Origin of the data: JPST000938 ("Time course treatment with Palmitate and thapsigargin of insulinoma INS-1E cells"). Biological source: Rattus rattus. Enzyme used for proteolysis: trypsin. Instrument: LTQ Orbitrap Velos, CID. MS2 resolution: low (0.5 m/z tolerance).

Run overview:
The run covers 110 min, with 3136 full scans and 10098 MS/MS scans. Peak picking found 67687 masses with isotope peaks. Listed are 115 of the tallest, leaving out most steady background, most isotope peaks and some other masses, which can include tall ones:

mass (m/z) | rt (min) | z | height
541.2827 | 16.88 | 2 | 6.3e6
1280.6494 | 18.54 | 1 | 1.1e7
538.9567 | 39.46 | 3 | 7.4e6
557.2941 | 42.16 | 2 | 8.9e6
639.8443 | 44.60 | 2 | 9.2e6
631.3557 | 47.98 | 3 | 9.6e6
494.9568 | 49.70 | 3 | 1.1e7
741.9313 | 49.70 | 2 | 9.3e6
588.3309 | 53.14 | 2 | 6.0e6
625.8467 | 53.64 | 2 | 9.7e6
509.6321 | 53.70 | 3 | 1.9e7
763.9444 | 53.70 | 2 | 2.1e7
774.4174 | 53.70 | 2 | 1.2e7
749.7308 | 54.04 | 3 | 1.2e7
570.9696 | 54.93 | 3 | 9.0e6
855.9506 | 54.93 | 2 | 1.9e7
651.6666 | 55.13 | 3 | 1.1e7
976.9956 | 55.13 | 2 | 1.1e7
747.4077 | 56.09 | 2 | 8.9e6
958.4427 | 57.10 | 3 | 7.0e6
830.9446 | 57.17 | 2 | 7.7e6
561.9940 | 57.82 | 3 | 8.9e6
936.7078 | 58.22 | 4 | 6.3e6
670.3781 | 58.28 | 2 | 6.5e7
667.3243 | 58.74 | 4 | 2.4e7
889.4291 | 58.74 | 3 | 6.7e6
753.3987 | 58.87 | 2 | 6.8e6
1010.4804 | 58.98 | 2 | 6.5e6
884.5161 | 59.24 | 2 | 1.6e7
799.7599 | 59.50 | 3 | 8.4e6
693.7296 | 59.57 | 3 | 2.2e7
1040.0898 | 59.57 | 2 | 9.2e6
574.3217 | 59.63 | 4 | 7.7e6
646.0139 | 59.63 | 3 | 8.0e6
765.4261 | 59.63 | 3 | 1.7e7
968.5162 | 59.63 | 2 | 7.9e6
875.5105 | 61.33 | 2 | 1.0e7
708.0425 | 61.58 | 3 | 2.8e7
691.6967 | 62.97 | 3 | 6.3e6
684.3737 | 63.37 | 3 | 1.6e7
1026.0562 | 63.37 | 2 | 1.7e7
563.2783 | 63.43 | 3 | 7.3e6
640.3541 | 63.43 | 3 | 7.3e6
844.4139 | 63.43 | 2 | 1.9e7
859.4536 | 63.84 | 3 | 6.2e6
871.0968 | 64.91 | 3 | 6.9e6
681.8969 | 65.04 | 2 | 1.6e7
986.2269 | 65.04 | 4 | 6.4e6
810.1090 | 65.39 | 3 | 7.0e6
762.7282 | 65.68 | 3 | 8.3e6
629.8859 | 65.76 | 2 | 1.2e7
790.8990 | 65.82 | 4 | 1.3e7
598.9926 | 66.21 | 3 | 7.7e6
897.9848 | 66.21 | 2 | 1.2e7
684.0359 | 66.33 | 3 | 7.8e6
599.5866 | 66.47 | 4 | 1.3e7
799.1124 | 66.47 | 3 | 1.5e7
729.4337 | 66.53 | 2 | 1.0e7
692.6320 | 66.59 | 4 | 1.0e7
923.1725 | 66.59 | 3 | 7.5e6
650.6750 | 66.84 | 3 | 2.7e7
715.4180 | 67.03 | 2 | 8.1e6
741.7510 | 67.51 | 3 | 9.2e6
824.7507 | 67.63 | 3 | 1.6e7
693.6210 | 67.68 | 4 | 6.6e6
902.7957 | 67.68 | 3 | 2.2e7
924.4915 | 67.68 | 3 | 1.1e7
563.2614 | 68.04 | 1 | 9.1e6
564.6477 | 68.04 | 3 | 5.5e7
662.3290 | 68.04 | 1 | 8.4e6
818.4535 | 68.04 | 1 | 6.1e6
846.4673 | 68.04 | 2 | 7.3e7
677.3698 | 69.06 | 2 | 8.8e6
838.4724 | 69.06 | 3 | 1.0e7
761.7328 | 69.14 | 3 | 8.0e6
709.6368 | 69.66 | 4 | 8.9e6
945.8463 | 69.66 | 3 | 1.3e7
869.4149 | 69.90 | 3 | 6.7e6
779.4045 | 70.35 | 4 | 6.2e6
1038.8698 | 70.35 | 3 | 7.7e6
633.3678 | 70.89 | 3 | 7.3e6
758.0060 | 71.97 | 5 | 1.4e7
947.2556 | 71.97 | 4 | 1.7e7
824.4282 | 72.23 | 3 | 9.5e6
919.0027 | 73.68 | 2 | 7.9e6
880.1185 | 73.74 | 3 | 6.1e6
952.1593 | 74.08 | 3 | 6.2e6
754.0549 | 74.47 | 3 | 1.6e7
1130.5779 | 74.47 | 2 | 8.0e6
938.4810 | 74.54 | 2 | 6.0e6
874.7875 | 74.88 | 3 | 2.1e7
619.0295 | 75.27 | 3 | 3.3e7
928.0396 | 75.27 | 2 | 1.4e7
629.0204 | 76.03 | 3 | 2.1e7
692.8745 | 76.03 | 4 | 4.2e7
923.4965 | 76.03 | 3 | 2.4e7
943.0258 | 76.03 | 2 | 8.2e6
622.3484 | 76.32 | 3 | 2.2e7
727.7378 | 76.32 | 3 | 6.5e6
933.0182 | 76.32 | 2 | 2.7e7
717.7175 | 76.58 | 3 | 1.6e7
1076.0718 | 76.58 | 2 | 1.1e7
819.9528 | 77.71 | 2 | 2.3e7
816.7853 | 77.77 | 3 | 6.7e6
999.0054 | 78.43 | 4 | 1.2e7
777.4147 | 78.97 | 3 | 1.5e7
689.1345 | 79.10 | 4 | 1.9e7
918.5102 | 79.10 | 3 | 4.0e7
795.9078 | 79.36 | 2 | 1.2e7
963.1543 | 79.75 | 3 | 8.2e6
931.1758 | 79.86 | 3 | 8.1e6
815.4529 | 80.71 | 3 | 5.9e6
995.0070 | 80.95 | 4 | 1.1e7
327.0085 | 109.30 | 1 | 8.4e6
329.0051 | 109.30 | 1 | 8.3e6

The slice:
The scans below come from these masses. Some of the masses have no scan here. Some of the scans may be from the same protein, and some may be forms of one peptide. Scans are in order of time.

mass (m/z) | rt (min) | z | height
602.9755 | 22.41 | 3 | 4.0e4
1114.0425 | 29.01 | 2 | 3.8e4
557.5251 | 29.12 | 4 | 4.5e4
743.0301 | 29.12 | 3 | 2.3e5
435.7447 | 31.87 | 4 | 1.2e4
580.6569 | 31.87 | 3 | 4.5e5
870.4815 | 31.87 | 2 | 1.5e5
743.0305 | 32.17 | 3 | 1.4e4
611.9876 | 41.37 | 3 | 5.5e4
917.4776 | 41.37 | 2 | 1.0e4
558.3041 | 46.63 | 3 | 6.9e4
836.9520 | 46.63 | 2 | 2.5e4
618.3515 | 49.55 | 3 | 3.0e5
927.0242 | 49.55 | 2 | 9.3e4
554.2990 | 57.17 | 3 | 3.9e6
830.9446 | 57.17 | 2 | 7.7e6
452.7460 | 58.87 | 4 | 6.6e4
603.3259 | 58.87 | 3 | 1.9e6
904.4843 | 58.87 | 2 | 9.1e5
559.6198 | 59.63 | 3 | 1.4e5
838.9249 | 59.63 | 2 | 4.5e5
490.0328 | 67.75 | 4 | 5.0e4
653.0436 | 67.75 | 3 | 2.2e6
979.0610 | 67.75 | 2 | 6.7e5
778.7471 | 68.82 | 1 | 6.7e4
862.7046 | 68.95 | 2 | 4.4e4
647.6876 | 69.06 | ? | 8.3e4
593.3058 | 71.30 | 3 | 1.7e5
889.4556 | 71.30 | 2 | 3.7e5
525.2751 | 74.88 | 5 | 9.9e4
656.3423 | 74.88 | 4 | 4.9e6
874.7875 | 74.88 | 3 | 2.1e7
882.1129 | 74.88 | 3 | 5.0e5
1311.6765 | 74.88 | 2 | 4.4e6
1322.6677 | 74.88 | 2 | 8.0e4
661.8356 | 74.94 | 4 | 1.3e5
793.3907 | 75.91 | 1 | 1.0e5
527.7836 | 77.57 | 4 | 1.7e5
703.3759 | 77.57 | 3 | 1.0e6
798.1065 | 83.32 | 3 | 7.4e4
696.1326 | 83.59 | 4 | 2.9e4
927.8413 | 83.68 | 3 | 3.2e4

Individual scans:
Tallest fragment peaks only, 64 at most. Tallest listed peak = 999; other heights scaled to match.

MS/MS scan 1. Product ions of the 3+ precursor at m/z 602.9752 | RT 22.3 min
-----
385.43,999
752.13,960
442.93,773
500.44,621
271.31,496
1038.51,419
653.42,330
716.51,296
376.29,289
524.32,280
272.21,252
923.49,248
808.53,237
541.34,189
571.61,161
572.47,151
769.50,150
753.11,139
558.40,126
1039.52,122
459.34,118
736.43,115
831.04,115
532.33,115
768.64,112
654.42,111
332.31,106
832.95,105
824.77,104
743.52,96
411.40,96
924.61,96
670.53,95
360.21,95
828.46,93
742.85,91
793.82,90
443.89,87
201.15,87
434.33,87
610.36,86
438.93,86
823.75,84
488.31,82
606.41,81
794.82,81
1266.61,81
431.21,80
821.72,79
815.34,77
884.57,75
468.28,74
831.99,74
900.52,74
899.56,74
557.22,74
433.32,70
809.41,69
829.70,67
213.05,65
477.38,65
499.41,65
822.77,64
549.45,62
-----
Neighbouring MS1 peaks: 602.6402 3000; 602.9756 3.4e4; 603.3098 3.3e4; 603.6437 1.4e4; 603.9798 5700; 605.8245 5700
Possible identities: {"(+304.21)-ATESDDDVELRPR": "99%"}
Peaks accounted for: y(4)(2+) = 271.31 | y(2) = 272.21 | b(1) = 376.29 | y(6)(2+) = 385.43 | y(7)(2+) = 442.93 | b(2)-H2O = 459.34 | b(2) = 477.38 | y(8)(2+) = 500.44 | y(4)-NH3 = 524.32 | y(4) = 541.34 | b(3) = 606.41 | y(5)-NH3 = 653.42 | y(5)-NH3 isotope = 654.42 | y(5) = 670.53 | y(12)(2+) = 716.51 | b(11)(2+) = 768.64 | y(6) = 769.50 | y(7) = 884.57 | b(6) = 923.49 | b(6) isotope = 924.61 | b(7) = 1038.51 | b(7) isotope = 1039.52 | b(9) = 1266.61

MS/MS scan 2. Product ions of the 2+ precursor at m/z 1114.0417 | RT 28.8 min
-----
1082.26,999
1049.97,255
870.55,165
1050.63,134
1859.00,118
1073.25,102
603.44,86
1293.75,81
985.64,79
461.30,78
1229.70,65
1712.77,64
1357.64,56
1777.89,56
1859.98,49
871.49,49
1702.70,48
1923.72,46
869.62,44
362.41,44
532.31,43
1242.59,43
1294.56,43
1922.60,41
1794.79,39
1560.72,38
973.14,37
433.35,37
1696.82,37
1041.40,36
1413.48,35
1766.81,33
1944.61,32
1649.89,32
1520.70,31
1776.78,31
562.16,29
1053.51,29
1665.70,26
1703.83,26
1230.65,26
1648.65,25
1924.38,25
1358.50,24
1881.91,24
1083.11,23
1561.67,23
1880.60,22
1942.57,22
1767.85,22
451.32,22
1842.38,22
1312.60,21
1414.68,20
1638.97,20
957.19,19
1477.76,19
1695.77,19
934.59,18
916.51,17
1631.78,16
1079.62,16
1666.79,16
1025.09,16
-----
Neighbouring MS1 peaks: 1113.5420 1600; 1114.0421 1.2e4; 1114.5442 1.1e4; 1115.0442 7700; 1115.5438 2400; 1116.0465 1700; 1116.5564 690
Possible identities: {"(+304.21)-GVAAM(+15.99)TM(+15.99)DEDYQQK(+304.21)": "99%"}
Peaks accounted for: b(1) = 362.41 | y(1) = 451.32 | b(2) = 461.30 | b(3) = 532.31 | b(4) = 603.44 | y(4) = 870.55 | y(4) isotope = 871.49 | y(5) = 985.64 | y(7) = 1229.70 | y(7) isotope = 1230.65 | b(9) = 1242.59 | b(10) = 1357.64 | b(10) isotope = 1358.50 | y(9) = 1477.76 | b(11) = 1520.70 | b(12)-NH3 = 1631.78 | b(12) = 1648.65 | y(11) = 1695.77 | y(12) = 1766.81 | y(12) isotope = 1767.85 | b(13) = 1776.78

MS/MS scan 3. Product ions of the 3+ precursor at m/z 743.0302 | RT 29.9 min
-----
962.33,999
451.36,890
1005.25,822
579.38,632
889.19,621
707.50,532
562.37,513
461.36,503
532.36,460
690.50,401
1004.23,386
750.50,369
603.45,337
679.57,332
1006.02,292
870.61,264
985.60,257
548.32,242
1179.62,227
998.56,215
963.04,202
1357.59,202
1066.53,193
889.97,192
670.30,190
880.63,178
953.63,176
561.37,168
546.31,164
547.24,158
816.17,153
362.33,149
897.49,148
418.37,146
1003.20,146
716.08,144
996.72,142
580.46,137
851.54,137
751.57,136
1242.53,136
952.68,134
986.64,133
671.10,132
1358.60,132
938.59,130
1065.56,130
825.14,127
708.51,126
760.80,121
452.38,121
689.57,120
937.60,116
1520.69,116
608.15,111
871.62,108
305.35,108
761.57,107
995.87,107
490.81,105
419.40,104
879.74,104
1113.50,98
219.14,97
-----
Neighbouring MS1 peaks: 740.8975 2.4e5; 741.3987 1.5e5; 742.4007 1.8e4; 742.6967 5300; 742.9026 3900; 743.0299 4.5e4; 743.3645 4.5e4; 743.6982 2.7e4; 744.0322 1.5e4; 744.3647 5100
The same neutral mass as scan 2, at another charge. Recurring here: scan 2's b(3), b(4), b(9), b(10), b(11), y(1), y(4) and y(5).
Possible identities: {"(+304.21)-GVAAM(+15.99)TM(+15.99)DEDYQQK(+304.21)": "99%"}
Peaks accounted for: b(1) = 362.33 | y(1) = 451.36 | y(1) isotope = 452.38 | b(2) = 461.36 | b(7)-H2O(2+) = 490.81 | b(3) = 532.36 | b(8)-H2O(2+) = 548.32 | y(2)-H2O = 561.37 | y(2)-NH3 = 562.37 | y(2) = 579.38 | y(2) isotope = 580.46 | b(4) = 603.45 | b(10)(2+) = 679.57 | y(3)-NH3 = 690.50 | y(3) = 707.50 | y(3) isotope = 708.51 | b(5) = 750.50 | b(5) isotope = 751.57 | b(11)(2+) = 760.80 | b(12)(2+) = 825.14 | b(6) = 851.54 | y(4) = 870.61 | y(4) isotope = 871.62 | b(13)(2+) = 889.19 | y(5) = 985.60 | y(5) isotope = 986.64 | b(7) = 998.56 | b(8) = 1113.50 | b(9) = 1242.53 | b(10) = 1357.59 | b(10) isotope = 1358.60 | b(11) = 1520.69

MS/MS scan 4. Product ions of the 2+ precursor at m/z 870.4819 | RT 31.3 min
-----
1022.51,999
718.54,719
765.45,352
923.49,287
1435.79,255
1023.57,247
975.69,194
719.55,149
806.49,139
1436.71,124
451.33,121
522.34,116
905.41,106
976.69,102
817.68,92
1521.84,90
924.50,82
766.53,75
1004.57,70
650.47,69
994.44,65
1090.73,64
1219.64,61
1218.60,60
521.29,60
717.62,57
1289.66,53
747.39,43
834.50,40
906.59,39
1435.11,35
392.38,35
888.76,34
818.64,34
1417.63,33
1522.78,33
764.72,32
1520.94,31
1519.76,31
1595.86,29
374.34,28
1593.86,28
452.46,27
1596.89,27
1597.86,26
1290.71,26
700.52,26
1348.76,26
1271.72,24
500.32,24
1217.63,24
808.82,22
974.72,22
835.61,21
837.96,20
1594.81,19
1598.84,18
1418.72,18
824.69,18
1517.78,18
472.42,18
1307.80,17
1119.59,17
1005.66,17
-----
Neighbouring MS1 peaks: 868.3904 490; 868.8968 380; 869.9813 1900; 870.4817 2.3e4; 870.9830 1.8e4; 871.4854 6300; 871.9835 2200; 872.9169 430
Possible identities: {"(+304.21)-SEEDSAVPVAK(+304.21)": "99%"}
Peaks accounted for: b(1) = 392.38 | y(1) = 451.33 | y(1) isotope = 452.46 | b(2) = 521.29 | y(2) = 522.34 | b(3) = 650.47 | y(4)-H2O = 700.52 | y(4) = 718.54 | y(4) isotope = 719.55 | b(4)-H2O = 747.39 | b(4) = 765.45 | b(4) isotope = 766.53 | y(5) = 817.68 | y(5) isotope = 818.64 | b(5)-H2O = 834.50 | b(5)-H2O isotope = 835.61 | y(6) = 888.76 | b(6)-H2O = 905.41 | b(6)-H2O isotope = 906.59 | b(6) = 923.49 | b(6) isotope = 924.50 | y(7) = 975.69 | y(7) isotope = 976.69 | b(7)-H2O = 1004.57 | b(7)-H2O isotope = 1005.66 | b(7) = 1022.51 | b(7) isotope = 1023.57 | y(8) = 1090.73 | b(8) = 1119.59 | b(9) = 1218.60 | y(9) = 1219.64 | b(10)-H2O = 1271.72 | b(10) = 1289.66 | b(10) isotope = 1290.71 | y(10) = 1348.76

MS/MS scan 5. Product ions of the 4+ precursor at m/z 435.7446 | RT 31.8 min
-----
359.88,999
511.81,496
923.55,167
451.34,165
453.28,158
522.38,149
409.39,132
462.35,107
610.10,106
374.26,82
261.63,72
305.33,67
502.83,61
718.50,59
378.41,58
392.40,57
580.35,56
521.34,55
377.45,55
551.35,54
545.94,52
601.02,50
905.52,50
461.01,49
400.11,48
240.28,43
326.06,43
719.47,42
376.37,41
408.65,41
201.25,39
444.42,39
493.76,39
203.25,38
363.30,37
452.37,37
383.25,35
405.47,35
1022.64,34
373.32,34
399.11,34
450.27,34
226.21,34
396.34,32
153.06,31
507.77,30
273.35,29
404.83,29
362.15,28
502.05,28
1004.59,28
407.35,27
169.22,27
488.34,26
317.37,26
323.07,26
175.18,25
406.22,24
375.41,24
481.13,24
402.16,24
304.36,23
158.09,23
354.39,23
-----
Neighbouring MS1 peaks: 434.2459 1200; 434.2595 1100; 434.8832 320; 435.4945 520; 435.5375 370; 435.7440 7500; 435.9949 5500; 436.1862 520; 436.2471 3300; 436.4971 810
The same neutral mass as scan 4, at another charge and at about the same time. Recurring here: scan 4's b(1), b(2), b(6), b(7), y(1), y(2) and y(4).
Possible identities: {"(+304.21)-SEEDSAVPVAK(+304.21)": "99%"}
Peaks accounted for: y(4)(2+) = 359.88 | b(1) = 392.40 | y(5)(2+) = 409.39 | y(1) = 451.34 | y(1) isotope = 452.37 | b(6)-H2O(2+) = 453.28 | b(6)(2+) = 462.35 | y(7)(2+) = 488.34 | b(7)(2+) = 511.81 | b(2) = 521.34 | y(2) = 522.38 | y(8)(2+) = 545.94 | b(9)(2+) = 610.10 | y(4) = 718.50 | b(6) = 923.55 | b(7) = 1022.64

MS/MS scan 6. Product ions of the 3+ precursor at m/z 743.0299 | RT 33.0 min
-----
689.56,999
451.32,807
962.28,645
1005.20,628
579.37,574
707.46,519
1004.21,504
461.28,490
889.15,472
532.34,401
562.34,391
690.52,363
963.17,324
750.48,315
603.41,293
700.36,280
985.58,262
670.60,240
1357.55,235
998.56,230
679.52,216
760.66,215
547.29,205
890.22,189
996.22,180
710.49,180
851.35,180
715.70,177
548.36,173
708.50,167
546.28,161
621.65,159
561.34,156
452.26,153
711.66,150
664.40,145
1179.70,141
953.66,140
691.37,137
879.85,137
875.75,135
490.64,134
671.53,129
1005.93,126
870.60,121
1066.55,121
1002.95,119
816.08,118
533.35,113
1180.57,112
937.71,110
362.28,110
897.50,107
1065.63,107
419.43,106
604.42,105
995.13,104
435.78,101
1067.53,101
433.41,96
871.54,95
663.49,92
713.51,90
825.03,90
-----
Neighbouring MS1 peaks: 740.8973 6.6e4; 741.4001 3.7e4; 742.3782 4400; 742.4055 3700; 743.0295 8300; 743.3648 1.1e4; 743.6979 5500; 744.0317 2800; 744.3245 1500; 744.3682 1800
The same precursor as scan 3, but 3 min later. Recurring here: scan 3's b(10)(2+), b(12)(2+), b(13)(2+), y(1), y(2), y(3), y(4) and y(5).
Possible identities: {"(+304.21)-GVAAM(+15.99)TM(+15.99)DEDYQQK(+304.21)": "99%"}
Peaks accounted for: b(1) = 362.28 | a(2) or y(1)-H2O = 433.41 | y(4)(2+) = 435.78 | y(1) = 451.32 | y(1) isotope = 452.26 | b(2) = 461.28 | b(3) = 532.34 | b(3) isotope = 533.35 | y(2)-H2O = 561.34 | y(2)-NH3 = 562.34 | y(2) = 579.37 | b(4) = 603.41 | b(4) isotope = 604.42 | b(10)(2+) = 679.52 | y(3) = 707.46 | y(3) isotope = 708.50 | b(5) = 750.48 | b(12)-H2O(2+) = 816.08 | b(12)(2+) = 825.03 | b(6) = 851.35 | y(4) = 870.60 | b(13)-H2O(2+) = 879.85 | b(13)(2+) = 889.15 | y(5) = 985.58 | b(7) = 998.56 | b(10) = 1357.55

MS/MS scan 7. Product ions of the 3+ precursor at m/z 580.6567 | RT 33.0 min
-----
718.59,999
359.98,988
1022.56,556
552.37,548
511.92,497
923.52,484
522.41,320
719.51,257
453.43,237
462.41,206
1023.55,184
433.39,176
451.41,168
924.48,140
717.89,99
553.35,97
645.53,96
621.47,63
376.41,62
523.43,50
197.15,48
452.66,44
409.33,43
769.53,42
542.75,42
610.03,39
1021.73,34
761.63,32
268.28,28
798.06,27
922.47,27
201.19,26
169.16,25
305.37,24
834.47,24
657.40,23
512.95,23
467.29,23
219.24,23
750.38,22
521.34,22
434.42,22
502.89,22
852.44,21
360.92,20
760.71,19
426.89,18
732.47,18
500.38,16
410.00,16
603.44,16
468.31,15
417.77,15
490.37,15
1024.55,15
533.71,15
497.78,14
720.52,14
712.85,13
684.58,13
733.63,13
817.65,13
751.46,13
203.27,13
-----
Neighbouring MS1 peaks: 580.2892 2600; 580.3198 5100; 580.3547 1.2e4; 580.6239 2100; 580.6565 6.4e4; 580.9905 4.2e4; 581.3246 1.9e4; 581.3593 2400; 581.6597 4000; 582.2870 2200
Same neutral mass as scan 4, in a different charge state, but 2 min later. Shared peaks include scan 4's b(2), b(6), b(7), y(1), y(2), y(4) and y(5).
Possible identities: {"(+304.21)-SEEDSAVPVAK(+304.21)": "99%"}
Peaks accounted for: y(4)(2+) = 359.98 | y(5)(2+) = 409.33 | y(1)-H2O = 433.39 | y(1) = 451.41 | b(6)-H2O(2+) = 453.43 | b(6)(2+) = 462.41 | b(7)-H2O(2+) = 502.89 | b(7)(2+) = 511.92 | b(2) = 521.34 | y(2) = 522.41 | y(2) isotope = 523.43 | b(9)(2+) = 610.03 | y(3) = 621.47 | b(10)(2+) = 645.53 | y(4) = 718.59 | y(4) isotope = 719.51 | y(5) = 817.65 | b(5)-H2O = 834.47 | b(5) = 852.44 | b(6) = 923.52 | b(6) isotope = 924.48 | b(7) = 1022.56 | b(7) isotope = 1023.55

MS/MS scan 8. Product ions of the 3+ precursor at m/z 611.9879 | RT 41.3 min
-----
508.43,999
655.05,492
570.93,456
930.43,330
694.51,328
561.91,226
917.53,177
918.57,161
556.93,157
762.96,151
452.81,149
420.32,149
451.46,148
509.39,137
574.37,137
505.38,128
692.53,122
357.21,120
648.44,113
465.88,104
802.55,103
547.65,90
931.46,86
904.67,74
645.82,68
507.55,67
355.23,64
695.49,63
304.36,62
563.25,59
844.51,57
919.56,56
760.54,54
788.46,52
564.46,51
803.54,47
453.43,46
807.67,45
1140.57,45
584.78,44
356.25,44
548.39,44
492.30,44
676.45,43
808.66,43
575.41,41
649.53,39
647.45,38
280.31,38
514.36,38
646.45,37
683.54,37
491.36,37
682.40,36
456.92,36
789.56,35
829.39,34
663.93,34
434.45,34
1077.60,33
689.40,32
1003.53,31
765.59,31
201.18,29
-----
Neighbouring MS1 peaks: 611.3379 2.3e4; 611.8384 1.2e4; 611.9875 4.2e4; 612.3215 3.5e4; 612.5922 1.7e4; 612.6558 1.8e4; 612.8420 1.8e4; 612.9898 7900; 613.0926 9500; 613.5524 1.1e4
Possible identities: {"(+304.21)-DDM(+15.99)M(+15.99)TPISVGK(+304.21)": "99%"}
Peaks accounted for: y(3)(2+) = 304.36 | b(1) = 420.32 | y(1)-NH3 = 434.45 | y(1) = 451.46 | y(6)(2+) = 452.81 | b(5)(2+) = 465.88 | y(2)-NH3 = 491.36 | b(6)-H2O(2+) = 505.38 | y(2) = 508.43 | y(2) isotope = 509.39 | b(6)(2+) = 514.36 | b(7)-H2O(2+) = 561.91 | b(7)(2+) = 570.93 | b(9)-H2O(2+) = 655.05 | b(9)(2+) = 663.93 | y(4)-H2O = 676.45 | b(3) = 682.40 | b(10)(2+) = 692.53 | y(4) = 694.51 | y(4) isotope = 695.49 | y(5) = 807.67 | b(4) = 829.39 | y(6) = 904.67 | b(5) = 930.43 | b(5) isotope = 931.46 | b(7) = 1140.57

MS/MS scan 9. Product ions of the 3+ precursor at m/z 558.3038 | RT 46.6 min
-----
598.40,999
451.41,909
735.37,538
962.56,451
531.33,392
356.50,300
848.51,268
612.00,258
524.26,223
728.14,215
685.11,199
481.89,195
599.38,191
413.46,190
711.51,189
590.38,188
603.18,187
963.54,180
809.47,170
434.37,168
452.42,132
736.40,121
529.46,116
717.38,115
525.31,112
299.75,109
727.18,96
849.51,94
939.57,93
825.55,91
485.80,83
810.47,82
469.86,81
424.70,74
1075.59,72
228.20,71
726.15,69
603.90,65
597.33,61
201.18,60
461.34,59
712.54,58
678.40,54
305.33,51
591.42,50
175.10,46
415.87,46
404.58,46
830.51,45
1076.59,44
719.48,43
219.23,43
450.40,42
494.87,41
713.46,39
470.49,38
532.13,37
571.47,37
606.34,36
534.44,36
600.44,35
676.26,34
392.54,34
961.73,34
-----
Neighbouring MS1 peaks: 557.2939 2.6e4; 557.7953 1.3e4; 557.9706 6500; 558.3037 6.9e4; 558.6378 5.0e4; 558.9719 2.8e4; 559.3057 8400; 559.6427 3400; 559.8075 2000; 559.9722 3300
Possible identities: {"(+304.21)-EDGELNLM(+15.99)K(+304.21)": "99%"}
Peaks accounted for: y(2)(2+) = 299.75 | y(3)(2+) = 356.50 | y(4)(2+) = 413.46 | b(5)-H2O(2+) = 415.87 | b(5)(2+) = 424.70 | b(1) = 434.37 | y(1) = 451.41 | y(1) isotope = 452.42 | y(5)(2+) = 469.86 | b(6)(2+) = 481.89 | b(7)-H2O(2+) = 529.46 | b(2)-H2O = 531.33 | b(2)-H2O isotope = 532.13 | y(6)(2+) = 534.44 | y(2) = 598.40 | y(2) isotope = 599.38 | b(3) = 606.34 | y(3) = 711.51 | y(3) isotope = 712.54 | b(4)-H2O = 717.38 | b(4) = 735.37 | b(4) isotope = 736.40 | y(4) = 825.55 | b(5)-H2O = 830.51 | b(5) = 848.51 | b(5) isotope = 849.51 | b(6) = 962.56 | b(6) isotope = 963.54 | b(7) = 1075.59 | b(7) isotope = 1076.59

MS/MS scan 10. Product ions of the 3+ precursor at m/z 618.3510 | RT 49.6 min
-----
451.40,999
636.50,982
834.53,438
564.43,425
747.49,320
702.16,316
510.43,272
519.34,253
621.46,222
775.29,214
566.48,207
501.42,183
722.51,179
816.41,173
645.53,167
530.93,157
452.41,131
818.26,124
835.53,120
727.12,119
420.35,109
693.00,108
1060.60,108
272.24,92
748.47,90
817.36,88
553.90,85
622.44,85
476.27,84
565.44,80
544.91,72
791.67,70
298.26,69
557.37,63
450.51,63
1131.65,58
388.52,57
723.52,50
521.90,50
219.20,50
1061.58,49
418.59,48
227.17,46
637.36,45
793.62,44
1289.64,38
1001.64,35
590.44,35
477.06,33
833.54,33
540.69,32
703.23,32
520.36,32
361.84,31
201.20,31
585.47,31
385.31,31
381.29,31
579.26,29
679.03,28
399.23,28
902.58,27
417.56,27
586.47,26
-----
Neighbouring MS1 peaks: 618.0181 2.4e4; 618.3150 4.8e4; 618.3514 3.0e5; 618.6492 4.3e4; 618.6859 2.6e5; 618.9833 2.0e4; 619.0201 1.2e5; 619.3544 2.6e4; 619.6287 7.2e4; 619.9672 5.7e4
Possible identities: {"(+304.21)-DVVESPEATGLK(+304.21)": "99%"}
Peaks accounted for: y(4)(2+) = 361.84 | b(1) = 420.35 | y(1) = 451.40 | y(1) isotope = 452.41 | b(2)-H2O or y(7)-H2O(2+) = 501.42 | y(7)(2+) = 510.43 | b(2) = 519.34 | b(2) isotope = 520.36 | b(7)-H2O(2+) = 521.90 | b(7)(2+) = 530.93 | y(8)-H2O(2+) = 544.91 | y(8)(2+) = 553.90 | b(8)-H2O(2+) = 557.37 | y(2) = 564.43 | y(2) isotope = 565.44 | b(8)(2+) = 566.48 | a(3) = 590.44 | y(3) = 621.46 | y(3) isotope = 622.44 | b(10)-H2O(2+) = 636.50 | b(10)(2+) = 645.53 | b(11)-H2O(2+) = 693.00 | b(11)(2+) = 702.16 | y(4) = 722.51 | y(4) isotope = 723.52 | b(4) = 747.49 | b(4) isotope = 748.47 | y(5) = 793.62 | b(5)-H2O = 816.41 | b(5)-H2O isotope = 817.36 | b(5) = 834.53 | b(5) isotope = 835.53 | y(7)-H2O = 1001.64 | b(7) = 1060.60 | b(7) isotope = 1061.58 | b(8) = 1131.65 | b(10) = 1289.64

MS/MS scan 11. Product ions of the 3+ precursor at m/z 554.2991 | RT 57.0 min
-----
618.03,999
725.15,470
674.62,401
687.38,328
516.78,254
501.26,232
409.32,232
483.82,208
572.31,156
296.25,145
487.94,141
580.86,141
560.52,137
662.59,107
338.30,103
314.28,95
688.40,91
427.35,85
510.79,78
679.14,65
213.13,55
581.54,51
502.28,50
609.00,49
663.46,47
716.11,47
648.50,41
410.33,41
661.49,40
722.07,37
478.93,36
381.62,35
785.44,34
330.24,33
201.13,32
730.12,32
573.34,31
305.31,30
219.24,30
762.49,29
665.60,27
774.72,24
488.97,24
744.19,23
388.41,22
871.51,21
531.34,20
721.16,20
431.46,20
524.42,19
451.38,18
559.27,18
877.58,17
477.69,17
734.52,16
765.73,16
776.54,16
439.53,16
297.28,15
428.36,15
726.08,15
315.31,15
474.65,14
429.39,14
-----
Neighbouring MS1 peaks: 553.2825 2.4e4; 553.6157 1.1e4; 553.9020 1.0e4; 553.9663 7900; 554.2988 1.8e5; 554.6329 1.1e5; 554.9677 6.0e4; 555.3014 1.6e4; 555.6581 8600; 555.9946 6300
Possible identities: {"(+42.01)-AVTLDK(+304.21)DAYYR": "99%"}
Peaks accounted for: b(2) = 213.13 | b(3)-H2O = 296.25 | b(3) = 314.28 | y(2) = 338.30 | b(4)-H2O = 409.32 | b(4)-H2O isotope = 410.33 | b(4) = 427.35 | b(4) isotope = 428.36 | y(9)(3+) = 483.82 | b(6)(2+) = 487.94 | y(3) = 501.26 | y(3) isotope = 502.28 | y(10)(3+) = 516.78 | y(6)(2+) = 560.52 | y(4) = 572.31 | y(4) isotope = 573.34 | b(8)(2+) = 580.86 | y(7)(2+) = 618.03 | b(9)(2+) = 662.59 | y(8)(2+) = 674.62 | y(5) = 687.38 | y(5) isotope = 688.40 | y(9)(2+) = 725.15 | b(10)(2+) = 744.19 | y(10)(2+) = 774.72

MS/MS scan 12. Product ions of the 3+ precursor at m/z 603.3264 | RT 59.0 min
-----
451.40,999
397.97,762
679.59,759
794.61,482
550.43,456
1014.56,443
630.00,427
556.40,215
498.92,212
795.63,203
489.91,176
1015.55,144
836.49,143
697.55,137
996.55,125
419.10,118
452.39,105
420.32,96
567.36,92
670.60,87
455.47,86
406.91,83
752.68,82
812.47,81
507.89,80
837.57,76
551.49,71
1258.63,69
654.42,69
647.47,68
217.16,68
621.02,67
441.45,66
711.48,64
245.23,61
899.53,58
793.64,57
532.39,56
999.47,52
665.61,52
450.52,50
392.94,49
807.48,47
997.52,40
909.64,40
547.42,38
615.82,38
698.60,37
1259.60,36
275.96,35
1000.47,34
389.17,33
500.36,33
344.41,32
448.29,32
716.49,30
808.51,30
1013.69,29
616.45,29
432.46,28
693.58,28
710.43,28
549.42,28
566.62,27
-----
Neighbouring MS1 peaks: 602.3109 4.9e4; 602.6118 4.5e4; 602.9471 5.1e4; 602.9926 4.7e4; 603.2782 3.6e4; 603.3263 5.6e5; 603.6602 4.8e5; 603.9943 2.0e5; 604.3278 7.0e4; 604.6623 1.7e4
Possible identities: {"(+304.21)-DFSGTSDPFVK(+304.21)": "99%"}
Peaks accounted for: y(2)(2+) = 275.96 | b(5)-H2O(2+) or y(4)(2+) = 397.97 | b(5)(2+) = 406.91 | b(6)(2+) = 450.52 | y(1) = 451.40 | y(1) isotope = 452.39 | y(5)(2+) = 455.47 | y(6)-H2O(2+) = 489.91 | y(6)(2+) or b(7)-H2O(2+) = 498.92 | b(7)(2+) = 507.89 | b(8)-H2O(2+) = 547.42 | y(2) = 550.43 | y(2) isotope = 551.49 | b(8)(2+) = 556.40 | b(2) = 567.36 | b(9)(2+) = 630.00 | b(3) = 654.42 | b(10)-H2O(2+) = 670.60 | b(10)(2+) = 679.59 | y(3) = 697.55 | y(3) isotope = 698.60 | b(4) = 711.48 | y(4) = 794.61 | y(4) isotope = 795.63 | b(5) = 812.47 | b(6) = 899.53 | y(5) = 909.64 | y(6) or b(7)-H2O = 996.55 | b(7) = 1014.56 | b(7) isotope = 1015.55 | b(9) = 1258.63 | b(9) isotope = 1259.60

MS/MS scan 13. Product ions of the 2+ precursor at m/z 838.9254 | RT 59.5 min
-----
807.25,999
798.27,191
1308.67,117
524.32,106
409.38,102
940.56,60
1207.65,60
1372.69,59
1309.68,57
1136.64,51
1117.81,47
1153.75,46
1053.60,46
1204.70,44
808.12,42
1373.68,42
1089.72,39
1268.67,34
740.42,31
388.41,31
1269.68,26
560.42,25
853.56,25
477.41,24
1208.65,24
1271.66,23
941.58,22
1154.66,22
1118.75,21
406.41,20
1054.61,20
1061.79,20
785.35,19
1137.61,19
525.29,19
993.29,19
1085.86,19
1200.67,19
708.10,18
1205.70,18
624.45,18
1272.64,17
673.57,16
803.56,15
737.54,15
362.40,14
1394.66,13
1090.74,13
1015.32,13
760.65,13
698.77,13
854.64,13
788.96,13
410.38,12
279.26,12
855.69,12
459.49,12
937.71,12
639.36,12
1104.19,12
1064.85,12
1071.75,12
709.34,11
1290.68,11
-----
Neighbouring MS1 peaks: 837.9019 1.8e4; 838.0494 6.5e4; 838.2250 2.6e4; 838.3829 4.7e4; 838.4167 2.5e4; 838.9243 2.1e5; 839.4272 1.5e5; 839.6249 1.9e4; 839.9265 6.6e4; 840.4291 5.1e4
Possible identities: {"(+304.21)-TAM(+15.99)LSLTDDSFR": "99%"}
Peaks accounted for: b(1) = 406.41 | y(3) = 409.38 | y(3) isotope = 410.38 | b(2) = 477.41 | y(4) = 524.32 | y(4) isotope = 525.29 | y(6) = 740.42 | y(7) = 853.56 | y(7) isotope = 854.64 | y(8) = 940.56 | y(8) isotope = 941.58 | y(9) = 1053.60 | y(9) isotope = 1054.61 | b(8)-NH3 = 1136.64 | b(8)-NH3 isotope = 1137.61 | b(8) = 1153.75 | b(8) isotope = 1154.66 | b(9) = 1268.67 | b(9) isotope = 1269.68 | y(11) = 1271.66 | y(11) isotope = 1272.64

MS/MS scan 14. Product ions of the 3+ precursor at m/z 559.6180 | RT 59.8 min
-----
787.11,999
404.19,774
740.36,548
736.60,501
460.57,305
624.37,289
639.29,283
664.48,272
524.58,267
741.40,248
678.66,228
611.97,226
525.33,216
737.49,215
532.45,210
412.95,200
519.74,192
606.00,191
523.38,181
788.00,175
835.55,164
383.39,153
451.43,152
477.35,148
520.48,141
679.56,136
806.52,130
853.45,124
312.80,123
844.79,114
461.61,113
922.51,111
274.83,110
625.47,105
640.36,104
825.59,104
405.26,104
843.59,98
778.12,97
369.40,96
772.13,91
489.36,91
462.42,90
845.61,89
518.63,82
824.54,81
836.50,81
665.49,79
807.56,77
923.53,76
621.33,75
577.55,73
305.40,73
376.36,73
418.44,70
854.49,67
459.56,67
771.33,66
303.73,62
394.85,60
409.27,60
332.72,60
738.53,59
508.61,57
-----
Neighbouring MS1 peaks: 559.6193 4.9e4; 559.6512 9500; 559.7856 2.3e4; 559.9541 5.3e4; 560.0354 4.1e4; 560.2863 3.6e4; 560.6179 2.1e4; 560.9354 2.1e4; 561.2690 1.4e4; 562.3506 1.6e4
Same neutral mass as scan 13, in a different charge state and at about the same time. The peaks in common include that scan's b(2), y(3), y(6) and y(7).
Possible identities: {"(+304.21)-TAM(+15.99)LSLTDDSFR": "99%"}
Peaks accounted for: y(3) = 409.27 | y(7)-H2O(2+) = 418.44 | b(6)-H2O(2+) = 460.57 | b(2) = 477.35 | b(7)(2+) = 519.74 | b(8)(2+) = 577.55 | y(5)-H2O = 621.33 | b(3) = 624.37 | b(3) isotope = 625.47 | y(5) = 639.29 | y(5) isotope = 640.36 | b(10)(2+) = 678.66 | y(6) = 740.36 | y(6) isotope = 741.40 | b(5)-H2O = 806.52 | b(5)-H2O isotope = 807.56 | b(5) = 824.54 | y(7) = 853.45 | y(7) isotope = 854.49

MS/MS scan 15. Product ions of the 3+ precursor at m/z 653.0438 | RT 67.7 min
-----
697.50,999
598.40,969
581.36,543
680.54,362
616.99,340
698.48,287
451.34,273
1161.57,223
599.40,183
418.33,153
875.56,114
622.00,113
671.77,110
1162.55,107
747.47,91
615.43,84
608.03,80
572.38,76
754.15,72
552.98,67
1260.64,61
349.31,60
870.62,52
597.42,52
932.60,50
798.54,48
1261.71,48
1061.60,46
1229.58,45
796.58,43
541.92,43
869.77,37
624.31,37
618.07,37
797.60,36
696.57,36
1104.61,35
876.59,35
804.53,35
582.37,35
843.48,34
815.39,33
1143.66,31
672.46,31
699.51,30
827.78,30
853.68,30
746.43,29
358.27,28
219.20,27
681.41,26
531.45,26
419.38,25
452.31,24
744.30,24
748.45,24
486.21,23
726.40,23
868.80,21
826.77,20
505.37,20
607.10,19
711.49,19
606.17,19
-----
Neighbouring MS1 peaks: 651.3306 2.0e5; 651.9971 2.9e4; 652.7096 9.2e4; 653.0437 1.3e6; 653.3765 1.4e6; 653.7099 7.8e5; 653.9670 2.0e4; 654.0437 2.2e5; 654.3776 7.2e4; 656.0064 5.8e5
Possible identities: {"(+304.21)-ISELGAGN(+0.98)GGVVFK(+304.21)": "95%"}
Peaks accounted for: y(3)(2+) = 349.31 | b(1) = 418.33 | b(1) isotope = 419.38 | y(1) = 451.34 | y(1) isotope = 452.31 | b(2) = 505.37 | y(8)(2+) = 541.92 | b(9)(2+) = 552.98 | b(10)-H2O(2+) = 572.38 | b(10)(2+) = 581.36 | y(2) = 598.40 | y(2) isotope = 599.40 | b(11)-H2O(2+) = 622.00 | b(12)-H2O(2+) or b(12)-NH3(2+) = 671.77 | b(12)(2+) = 680.54 | y(3) = 697.50 | y(3) isotope = 698.48 | b(4) = 747.47 | b(4) isotope = 748.45 | y(4) = 796.58 | b(5) = 804.53 | y(5) = 853.68 | b(6) = 875.56 | b(6) isotope = 876.59 | b(7) = 932.60 | b(9) = 1104.61 | b(10)-H2O = 1143.66 | b(10) = 1161.57 | b(10) isotope = 1162.55 | b(11) = 1260.64 | b(11) isotope = 1261.71

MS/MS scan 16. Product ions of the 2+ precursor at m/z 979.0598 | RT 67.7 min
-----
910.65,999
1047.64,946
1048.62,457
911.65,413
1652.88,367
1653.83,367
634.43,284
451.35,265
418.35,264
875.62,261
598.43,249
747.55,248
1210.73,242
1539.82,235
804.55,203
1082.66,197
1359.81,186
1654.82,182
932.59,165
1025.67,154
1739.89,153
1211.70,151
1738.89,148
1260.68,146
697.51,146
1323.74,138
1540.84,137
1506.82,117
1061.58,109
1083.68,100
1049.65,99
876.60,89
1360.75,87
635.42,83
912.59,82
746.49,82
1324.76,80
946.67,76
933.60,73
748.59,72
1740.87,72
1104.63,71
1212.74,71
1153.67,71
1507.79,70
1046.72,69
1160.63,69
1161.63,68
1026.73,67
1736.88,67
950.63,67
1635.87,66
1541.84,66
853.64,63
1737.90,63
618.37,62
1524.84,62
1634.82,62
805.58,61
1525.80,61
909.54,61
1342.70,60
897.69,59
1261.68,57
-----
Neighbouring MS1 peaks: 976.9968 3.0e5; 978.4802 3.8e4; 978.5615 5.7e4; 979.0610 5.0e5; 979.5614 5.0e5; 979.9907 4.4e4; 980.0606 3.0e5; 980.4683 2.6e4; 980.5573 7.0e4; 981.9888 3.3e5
Same neutral mass as scan 15, at another charge and at about the same time. The peaks in common include that scan's b(7), b(9), b(10), b(11), y(1), y(2), y(3) and y(5).
Possible identities: {"(+304.21)-ISELGAGN(+0.98)GGVVFK(+304.21)": "99%"}
Peaks accounted for: b(1) = 418.35 | y(1) = 451.35 | y(2) = 598.43 | b(3) = 634.43 | b(3) isotope = 635.42 | y(3) = 697.51 | b(4) = 747.55 | b(4) isotope = 748.59 | b(5) = 804.55 | b(5) isotope = 805.58 | y(5) = 853.64 | b(6) = 875.62 | b(6) isotope = 876.60 | y(6) = 910.65 | y(6) isotope = 911.65 | b(7) = 932.59 | b(7) isotope = 933.60 | y(7) = 1025.67 | y(7) isotope = 1026.73 | b(8) = 1047.64 | b(8) isotope = 1048.62 | y(8) = 1082.66 | y(8) isotope = 1083.68 | b(9) = 1104.63 | y(9) = 1153.67 | b(10) = 1161.63 | y(10) = 1210.73 | y(10) isotope = 1211.70 | b(11) = 1260.68 | b(11) isotope = 1261.68 | y(11) = 1323.74 | y(11) isotope = 1324.76 | b(12)-NH3 = 1342.70 | b(12) = 1359.81 | b(12) isotope = 1360.75 | b(13) = 1506.82 | b(13) isotope = 1507.79 | y(13) = 1539.82 | y(13) isotope = 1540.84

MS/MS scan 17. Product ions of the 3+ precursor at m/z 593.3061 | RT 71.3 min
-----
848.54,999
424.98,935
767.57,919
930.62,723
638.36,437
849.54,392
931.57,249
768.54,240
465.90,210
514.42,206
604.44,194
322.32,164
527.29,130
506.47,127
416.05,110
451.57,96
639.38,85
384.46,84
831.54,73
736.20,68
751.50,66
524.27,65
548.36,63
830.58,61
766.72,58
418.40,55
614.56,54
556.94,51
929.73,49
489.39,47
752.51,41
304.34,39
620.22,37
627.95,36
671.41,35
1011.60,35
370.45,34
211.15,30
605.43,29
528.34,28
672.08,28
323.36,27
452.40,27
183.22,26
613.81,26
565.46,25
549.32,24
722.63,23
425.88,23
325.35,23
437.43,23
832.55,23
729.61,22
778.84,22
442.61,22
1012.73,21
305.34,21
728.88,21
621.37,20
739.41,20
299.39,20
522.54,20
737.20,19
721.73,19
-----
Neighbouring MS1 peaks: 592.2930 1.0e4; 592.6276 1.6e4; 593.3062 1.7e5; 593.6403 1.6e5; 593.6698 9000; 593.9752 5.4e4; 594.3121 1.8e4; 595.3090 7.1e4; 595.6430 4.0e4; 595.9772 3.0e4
Possible identities: {"(+304.21)-LADYYPINSDFR": "99%"}
Peaks accounted for: y(2) = 322.32 | b(4)(2+) = 384.46 | y(7)-H2O(2+) = 416.05 | b(1) = 418.40 | y(7)(2+) = 424.98 | y(3) = 437.43 | b(5)(2+) = 465.90 | b(2) = 489.39 | y(8)(2+) = 506.47 | b(6)(2+) = 514.42 | y(4) = 524.27 | b(3) = 604.44 | b(3) isotope = 605.43 | b(8)(2+) = 627.95 | y(5) = 638.36 | y(5) isotope = 639.38 | b(9)(2+) = 671.41 | y(6) = 751.50 | y(6) isotope = 752.51 | b(4) = 767.57 | b(4) isotope = 768.54 | y(7)-NH3 = 831.54 | y(7)-NH3 isotope = 832.55 | y(7) = 848.54 | y(7) isotope = 849.54 | b(5) = 930.62 | b(5) isotope = 931.57 | y(8) = 1011.60 | y(8) isotope = 1012.73

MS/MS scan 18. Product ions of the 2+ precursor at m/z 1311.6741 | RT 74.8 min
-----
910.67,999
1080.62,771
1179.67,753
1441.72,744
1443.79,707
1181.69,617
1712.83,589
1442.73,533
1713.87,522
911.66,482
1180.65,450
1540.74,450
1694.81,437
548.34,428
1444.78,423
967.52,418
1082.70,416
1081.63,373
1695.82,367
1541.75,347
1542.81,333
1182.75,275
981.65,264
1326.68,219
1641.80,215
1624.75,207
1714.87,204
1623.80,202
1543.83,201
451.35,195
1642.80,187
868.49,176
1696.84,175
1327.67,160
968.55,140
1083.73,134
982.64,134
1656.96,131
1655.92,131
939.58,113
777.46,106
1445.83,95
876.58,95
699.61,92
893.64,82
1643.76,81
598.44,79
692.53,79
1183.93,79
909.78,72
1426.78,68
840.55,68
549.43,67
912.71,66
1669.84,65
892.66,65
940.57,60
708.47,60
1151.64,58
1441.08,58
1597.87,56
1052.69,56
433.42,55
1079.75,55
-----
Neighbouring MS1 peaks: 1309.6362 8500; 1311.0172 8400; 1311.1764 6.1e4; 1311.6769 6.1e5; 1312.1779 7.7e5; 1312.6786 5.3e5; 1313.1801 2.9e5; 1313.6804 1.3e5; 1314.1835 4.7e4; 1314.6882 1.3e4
Possible identities: {"(+304.21)-GADC(+57.02)C(+57.02)VLVFDVTAPNTFK(+304.21)": "99%"}
Peaks accounted for: y(1) = 451.35 | b(3) = 548.34 | b(3) isotope = 549.43 | y(2) = 598.44 | y(3) = 699.61 | b(4) = 708.47 | a(5) = 840.55 | b(5) = 868.49 | y(5)-H2O = 892.66 | y(5)-NH3 = 893.64 | y(5) = 910.67 | y(5) isotope = 911.66 | a(6) = 939.58 | b(6) = 967.52 | b(6) isotope = 968.55 | y(6) = 981.65 | y(6) isotope = 982.64 | a(7) = 1052.69 | b(7) = 1080.62 | b(7) isotope = 1081.63 | y(7) = 1082.70 | y(7) isotope = 1083.73 | a(8) = 1151.64 | b(8) = 1179.67 | b(8) isotope = 1180.65 | y(8) = 1181.69 | y(8) isotope = 1182.75 | b(9) = 1326.68 | b(9) isotope = 1327.67 | y(10)-NH3 = 1426.78 | b(10) = 1441.72 | b(10) isotope = 1442.73 | y(10) = 1443.79 | y(10) isotope = 1444.78 | b(11) = 1540.74 | b(11) isotope = 1541.75 | b(12)-H2O = 1623.80 | b(12)-H2O isotope = 1624.75 | b(12) = 1641.80 | b(12) isotope = 1642.80 | y(12) = 1655.92 | y(12) isotope = 1656.96 | b(13)-H2O = 1694.81 | b(13)-H2O isotope = 1695.82 | b(13) = 1712.83 | b(13) isotope = 1713.87

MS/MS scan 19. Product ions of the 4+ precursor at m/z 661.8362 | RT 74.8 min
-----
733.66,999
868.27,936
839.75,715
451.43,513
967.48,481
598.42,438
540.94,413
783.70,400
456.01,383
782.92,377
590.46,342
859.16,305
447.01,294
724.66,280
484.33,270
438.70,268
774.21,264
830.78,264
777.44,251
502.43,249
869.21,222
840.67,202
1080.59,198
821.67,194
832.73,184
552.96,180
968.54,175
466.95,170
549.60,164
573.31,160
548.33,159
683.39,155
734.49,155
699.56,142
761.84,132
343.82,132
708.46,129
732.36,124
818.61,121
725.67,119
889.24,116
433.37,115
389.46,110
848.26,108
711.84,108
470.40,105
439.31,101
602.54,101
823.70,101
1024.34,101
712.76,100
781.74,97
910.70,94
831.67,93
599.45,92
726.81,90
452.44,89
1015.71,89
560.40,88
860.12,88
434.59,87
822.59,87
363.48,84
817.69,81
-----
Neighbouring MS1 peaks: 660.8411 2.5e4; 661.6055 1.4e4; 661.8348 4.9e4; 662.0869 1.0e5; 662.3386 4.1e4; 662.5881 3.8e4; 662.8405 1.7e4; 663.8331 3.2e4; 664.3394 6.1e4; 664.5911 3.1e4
Possible identities: no peptide assigned

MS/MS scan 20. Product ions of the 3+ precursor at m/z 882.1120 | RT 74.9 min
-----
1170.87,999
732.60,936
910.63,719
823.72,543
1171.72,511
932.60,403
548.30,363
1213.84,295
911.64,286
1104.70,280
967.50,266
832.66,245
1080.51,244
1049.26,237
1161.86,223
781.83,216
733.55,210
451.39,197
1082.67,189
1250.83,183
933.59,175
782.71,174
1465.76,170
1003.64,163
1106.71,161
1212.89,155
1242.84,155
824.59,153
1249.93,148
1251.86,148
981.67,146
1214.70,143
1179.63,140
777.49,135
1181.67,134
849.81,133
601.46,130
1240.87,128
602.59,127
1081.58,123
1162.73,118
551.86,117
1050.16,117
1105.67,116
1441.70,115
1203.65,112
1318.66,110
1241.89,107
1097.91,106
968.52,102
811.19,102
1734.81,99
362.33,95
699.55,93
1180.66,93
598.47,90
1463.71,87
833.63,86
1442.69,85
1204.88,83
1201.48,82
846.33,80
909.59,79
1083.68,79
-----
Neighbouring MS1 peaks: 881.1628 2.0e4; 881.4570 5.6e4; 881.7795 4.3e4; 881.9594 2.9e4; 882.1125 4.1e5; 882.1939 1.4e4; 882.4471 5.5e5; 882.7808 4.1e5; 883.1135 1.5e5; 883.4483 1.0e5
Against scan 18, this peptide measures about 21.98 Da heavier. Shared peaks include that scan's b(8), y(1), y(2), y(3), y(5), y(6), y(7) and y(8). Moved by the same mass: scan 18's b(10) to 1463.71, b(13) to 1734.81, y(10) to 1465.76.
Possible identities: {"(+304.21)-GADC(+57.02)C(+57.02)VLVFDVTAPNTFK(+304.21), carrying a sodium ion in place of a proton (+21.982 Da) at an undetermined site": "90%"}
Peaks accounted for: b(1) = 362.33 | y(1) = 451.39 | b(3) = 548.30 | y(2) = 598.47 | y(3) = 699.55 | b(10)(2+) = 732.60 | b(11)(2+) = 781.83 | b(12)-H2O(2+) = 823.72 | b(12)(2+) = 832.66 | y(5) = 910.63 | y(5) isotope = 911.64 | b(6) = 967.50 | b(6) isotope = 968.52 | y(6) = 981.67 | y(15)(2+) = 1049.26 | b(7) = 1080.51 | b(7) isotope = 1081.58 | y(7) = 1082.67 | y(7) isotope = 1083.68 | y(16)(2+) = 1106.71 | b(8) = 1179.63 | b(8) isotope = 1180.66 | y(8) = 1181.67 | y(9) = 1318.66 | b(10) = 1463.71 | y(10) = 1465.76 | b(13) = 1734.81

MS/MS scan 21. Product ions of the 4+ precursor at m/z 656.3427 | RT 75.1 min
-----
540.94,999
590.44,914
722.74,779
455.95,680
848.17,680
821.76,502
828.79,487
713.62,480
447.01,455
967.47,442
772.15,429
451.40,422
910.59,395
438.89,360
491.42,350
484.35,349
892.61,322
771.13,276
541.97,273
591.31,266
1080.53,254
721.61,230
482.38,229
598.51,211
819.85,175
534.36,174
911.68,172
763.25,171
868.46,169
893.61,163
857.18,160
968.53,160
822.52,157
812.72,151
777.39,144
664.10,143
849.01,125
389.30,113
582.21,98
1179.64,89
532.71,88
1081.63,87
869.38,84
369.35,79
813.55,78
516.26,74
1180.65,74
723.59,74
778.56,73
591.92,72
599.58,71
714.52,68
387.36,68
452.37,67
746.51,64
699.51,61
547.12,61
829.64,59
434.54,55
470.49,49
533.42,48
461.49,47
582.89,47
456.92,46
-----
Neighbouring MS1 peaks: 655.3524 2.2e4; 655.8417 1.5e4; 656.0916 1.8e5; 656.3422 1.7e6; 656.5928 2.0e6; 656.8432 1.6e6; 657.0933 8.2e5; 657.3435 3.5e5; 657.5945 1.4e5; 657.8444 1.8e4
Same neutral mass as scan 18, at another charge and at about the same time. Recurring here: scan 18's b(5), b(6), b(7), b(8), y(1), y(2), y(3) and y(5).
Possible identities: {"(+304.21)-GADC(+57.02)C(+57.02)VLVFDVTAPNTFK(+304.21)": "99%"}
Peaks accounted for: y(1) = 451.40 | y(1) isotope = 452.37 | y(5)(2+) = 455.95 | y(6)(2+) = 491.42 | y(2) = 598.51 | y(2) isotope = 599.58 | b(9)(2+) = 664.10 | y(3) = 699.51 | b(10)(2+) = 721.61 | y(10)(2+) = 722.74 | b(11)(2+) = 771.13 | y(11)(2+) = 772.15 | b(12)-H2O(2+) = 812.72 | b(12)(2+) = 821.76 | y(12)(2+) = 828.79 | b(13)-H2O(2+) = 848.17 | b(13)(2+) = 857.18 | b(5) = 868.46 | b(5) isotope = 869.38 | y(5)-H2O = 892.61 | y(5) = 910.59 | y(5) isotope = 911.68 | b(6) = 967.47 | b(6) isotope = 968.53 | b(7) = 1080.53 | b(7) isotope = 1081.63 | b(8) = 1179.64 | b(8) isotope = 1180.65

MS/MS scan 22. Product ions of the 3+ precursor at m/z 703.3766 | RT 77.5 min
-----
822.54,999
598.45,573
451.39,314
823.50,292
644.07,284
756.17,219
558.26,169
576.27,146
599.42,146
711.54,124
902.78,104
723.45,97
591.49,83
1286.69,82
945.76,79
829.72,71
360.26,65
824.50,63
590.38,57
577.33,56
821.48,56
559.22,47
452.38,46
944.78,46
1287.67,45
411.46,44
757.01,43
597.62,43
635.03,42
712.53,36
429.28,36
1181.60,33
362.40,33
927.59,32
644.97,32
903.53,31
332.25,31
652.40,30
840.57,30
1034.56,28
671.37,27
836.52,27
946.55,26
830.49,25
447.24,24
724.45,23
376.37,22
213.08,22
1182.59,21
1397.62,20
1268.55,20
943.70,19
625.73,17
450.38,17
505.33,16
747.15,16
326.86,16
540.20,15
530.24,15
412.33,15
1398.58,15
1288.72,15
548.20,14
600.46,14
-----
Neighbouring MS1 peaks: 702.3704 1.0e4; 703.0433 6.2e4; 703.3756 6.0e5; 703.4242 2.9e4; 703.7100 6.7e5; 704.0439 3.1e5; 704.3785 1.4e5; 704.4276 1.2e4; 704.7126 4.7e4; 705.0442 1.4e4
Possible identities: {"(+304.21)-AEM(+15.99)AVPDFSELFK(+304.21)": "99%"}
Peaks accounted for: b(1) = 376.37 | y(1) = 451.39 | y(1) isotope = 452.38 | b(2) = 505.33 | b(8)(2+) = 591.49 | y(2) = 598.45 | y(2) isotope = 599.42 | y(8)(2+) = 644.07 | b(3) = 652.40 | y(3) = 711.54 | y(3) isotope = 712.53 | b(4) = 723.45 | b(4) isotope = 724.45 | b(11)(2+) = 756.17 | b(5) = 822.54 | b(12)(2+) = 829.72 | y(4) = 840.57 | y(5) = 927.59 | b(7) = 1034.56 | b(8) = 1181.60 | b(8) isotope = 1182.59 | y(8) = 1286.69 | y(8) isotope = 1287.67 | b(10) = 1397.62 | b(10) isotope = 1398.58

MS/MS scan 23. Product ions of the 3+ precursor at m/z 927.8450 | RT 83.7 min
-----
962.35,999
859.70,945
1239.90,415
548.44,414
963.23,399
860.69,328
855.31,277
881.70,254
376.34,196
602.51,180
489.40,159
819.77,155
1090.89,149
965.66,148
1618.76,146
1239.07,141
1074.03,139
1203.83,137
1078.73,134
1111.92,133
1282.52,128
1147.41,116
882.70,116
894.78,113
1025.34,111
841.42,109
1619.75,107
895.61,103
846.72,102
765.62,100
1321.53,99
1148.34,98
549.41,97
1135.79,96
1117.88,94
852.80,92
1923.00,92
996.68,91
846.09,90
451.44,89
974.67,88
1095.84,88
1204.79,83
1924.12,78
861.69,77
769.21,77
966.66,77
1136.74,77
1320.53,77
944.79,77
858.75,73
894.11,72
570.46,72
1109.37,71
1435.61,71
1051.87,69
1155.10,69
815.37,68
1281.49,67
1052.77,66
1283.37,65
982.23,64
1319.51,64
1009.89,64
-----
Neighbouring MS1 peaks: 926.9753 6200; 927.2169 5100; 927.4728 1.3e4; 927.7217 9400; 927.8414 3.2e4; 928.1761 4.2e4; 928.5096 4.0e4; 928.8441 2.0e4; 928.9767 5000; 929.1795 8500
Possible identities: {"(+304.21)-ALLYEAIGYSETAVDPTLPK(+304.21) with a sodium ion in place of a proton (+21.982 Da) (unlocalised)": "90%"}
Peaks accounted for: b(1) = 376.34 | y(1) = 451.44 | b(2) = 489.40 | y(2) = 548.44 | y(2) isotope = 549.41 | b(3) = 602.51 | b(4) = 765.62 | b(11)(2+) = 769.21 | b(12)(2+) = 819.77 | b(13)-H2O(2+) = 846.09 | y(13)(2+) = 852.80 | b(13)(2+) = 855.31 | y(5) = 859.70 | y(5) isotope = 860.69 | y(15)(2+) = 944.79 | b(15)(2+) = 962.35 | b(6) = 965.66 | b(6) isotope = 966.66 | y(6) = 974.67 | b(7) = 1078.73 | y(17)(2+) = 1090.89 | b(18)(2+) = 1117.88 | b(8) = 1135.79 | b(8) isotope = 1136.74 | y(18)(2+) = 1147.41 | y(19)(2+) = 1203.83 | b(15) = 1923.00 | b(15) isotope = 1924.12

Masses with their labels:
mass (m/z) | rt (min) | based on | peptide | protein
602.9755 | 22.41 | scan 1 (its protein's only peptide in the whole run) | (+304.21)-ATESDDDVELRPR | Eif2ak3 (rests on one peptide)
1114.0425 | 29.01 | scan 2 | (+304.21)-GVAAM(+15.99)TM(+15.99)DEDYQQK(+304.21) | Vps13a
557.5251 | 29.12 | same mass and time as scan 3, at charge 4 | (+304.21)-GVAAM(+15.99)TM(+15.99)DEDYQQK(+304.21) | Vps13a
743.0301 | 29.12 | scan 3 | (+304.21)-GVAAM(+15.99)TM(+15.99)DEDYQQK(+304.21) | Vps13a
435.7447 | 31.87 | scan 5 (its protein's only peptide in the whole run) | (+304.21)-SEEDSAVPVAK(+304.21) | Wbp11 (rests on one peptide)
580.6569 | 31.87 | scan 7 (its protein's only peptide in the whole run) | (+304.21)-SEEDSAVPVAK(+304.21) | Wbp11 (rests on one peptide)
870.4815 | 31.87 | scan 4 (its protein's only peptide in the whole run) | (+304.21)-SEEDSAVPVAK(+304.21) | Wbp11 (rests on one peptide)
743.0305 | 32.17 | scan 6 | (+304.21)-GVAAM(+15.99)TM(+15.99)DEDYQQK(+304.21) | Vps13a
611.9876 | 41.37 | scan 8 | (+304.21)-DDM(+15.99)M(+15.99)TPISVGK(+304.21) | Vps13a
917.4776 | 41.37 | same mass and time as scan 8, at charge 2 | (+304.21)-DDM(+15.99)M(+15.99)TPISVGK(+304.21) | Vps13a
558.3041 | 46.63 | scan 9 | (+304.21)-EDGELNLM(+15.99)K(+304.21) | Supt16h
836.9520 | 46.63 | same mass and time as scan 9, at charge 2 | (+304.21)-EDGELNLM(+15.99)K(+304.21) | Supt16h
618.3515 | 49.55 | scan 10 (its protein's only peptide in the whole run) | (+304.21)-DVVESPEATGLK(+304.21) | Tmem130 (rests on one peptide)
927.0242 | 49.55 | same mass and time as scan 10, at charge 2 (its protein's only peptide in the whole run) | (+304.21)-DVVESPEATGLK(+304.21) | Tmem130 (rests on one peptide)
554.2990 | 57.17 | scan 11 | (+42.01)-AVTLDK(+304.21)DAYYR | Supt16h
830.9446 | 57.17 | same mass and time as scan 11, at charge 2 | (+42.01)-AVTLDK(+304.21)DAYYR | Supt16h
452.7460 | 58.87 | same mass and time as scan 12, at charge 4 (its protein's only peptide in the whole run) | (+304.21)-DFSGTSDPFVK(+304.21) | Syt7 (rests on one peptide)
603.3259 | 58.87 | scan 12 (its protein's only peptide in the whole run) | (+304.21)-DFSGTSDPFVK(+304.21) | Syt7 (rests on one peptide)
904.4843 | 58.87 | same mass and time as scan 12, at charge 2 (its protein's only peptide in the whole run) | (+304.21)-DFSGTSDPFVK(+304.21) | Syt7 (rests on one peptide)
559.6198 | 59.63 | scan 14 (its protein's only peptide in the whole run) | (+304.21)-TAM(+15.99)LSLTDDSFR | Ppp4r4 (rests on one peptide)
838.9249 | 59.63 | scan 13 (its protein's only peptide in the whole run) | (+304.21)-TAM(+15.99)LSLTDDSFR | Ppp4r4 (rests on one peptide)
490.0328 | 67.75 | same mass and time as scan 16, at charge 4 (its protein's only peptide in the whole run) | (+304.21)-ISELGAGN(+0.98)GGVVFK(+304.21) | Map2k1 (rests on one peptide)
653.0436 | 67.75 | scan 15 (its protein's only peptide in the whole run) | (+304.21)-ISELGAGN(+0.98)GGVVFK(+304.21) | Map2k1 (rests on one peptide)
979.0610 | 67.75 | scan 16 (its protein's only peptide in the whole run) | (+304.21)-ISELGAGN(+0.98)GGVVFK(+304.21) | Map2k1 (rests on one peptide)
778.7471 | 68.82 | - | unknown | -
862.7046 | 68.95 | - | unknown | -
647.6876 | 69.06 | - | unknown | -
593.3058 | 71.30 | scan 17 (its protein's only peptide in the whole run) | (+304.21)-LADYYPINSDFR | Slc4a4 (rests on one peptide)
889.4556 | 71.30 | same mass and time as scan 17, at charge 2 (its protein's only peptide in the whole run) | (+304.21)-LADYYPINSDFR | Slc4a4 (rests on one peptide)
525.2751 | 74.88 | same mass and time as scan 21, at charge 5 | (+304.21)-GADC(+57.02)C(+57.02)VLVFDVTAPNTFK(+304.21) | Rab7a
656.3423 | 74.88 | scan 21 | (+304.21)-GADC(+57.02)C(+57.02)VLVFDVTAPNTFK(+304.21) | Rab7a
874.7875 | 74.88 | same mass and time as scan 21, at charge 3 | (+304.21)-GADC(+57.02)C(+57.02)VLVFDVTAPNTFK(+304.21) | Rab7a
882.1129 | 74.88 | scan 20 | (+304.21)-GADC(+57.02)C(+57.02)VLVFDVTAPNTFK(+304.21) with a sodium ion in place of a proton (+21.982 Da); the site is not settled | Rab7a
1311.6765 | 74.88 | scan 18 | (+304.21)-GADC(+57.02)C(+57.02)VLVFDVTAPNTFK(+304.21) | Rab7a
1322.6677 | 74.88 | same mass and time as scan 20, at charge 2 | (+304.21)-GADC(+57.02)C(+57.02)VLVFDVTAPNTFK(+304.21) with a sodium ion in place of a proton (+21.982 Da); the site is not settled | Rab7a
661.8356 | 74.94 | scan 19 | unknown | -
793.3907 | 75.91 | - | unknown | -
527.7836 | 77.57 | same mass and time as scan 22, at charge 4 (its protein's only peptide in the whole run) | (+304.21)-AEM(+15.99)AVPDFSELFK(+304.21) | Atp13a1 (rests on one peptide)
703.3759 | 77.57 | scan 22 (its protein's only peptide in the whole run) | (+304.21)-AEM(+15.99)AVPDFSELFK(+304.21) | Atp13a1 (rests on one peptide)
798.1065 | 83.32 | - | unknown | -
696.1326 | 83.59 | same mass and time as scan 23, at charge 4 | (+304.21)-ALLYEAIGYSETAVDPTLPK(+304.21) with a sodium ion in place of a proton (+21.982 Da); the site is not settled | Vps13a
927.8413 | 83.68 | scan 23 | (+304.21)-ALLYEAIGYSETAVDPTLPK(+304.21) + a sodium ion in place of a proton (+21.982 Da) (site open) | Vps13a

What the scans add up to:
- Scans 2, 3, 6, 8 and 23: 3 peptides of Vacuolar protein sorting 13 homolog A (Vps13a, A0A8I6A4A2, Rattus norvegicus). These scans cover residues 463-482, 2466-2476 and 2924-2937 of its 3167 residues.
- Scans 9 and 11: 2 peptides of FACT complex subunit (Supt16h, D4A4J0, Rattus norvegicus). These scans cover residues 2-12 and 176-184 of its 1047 residues.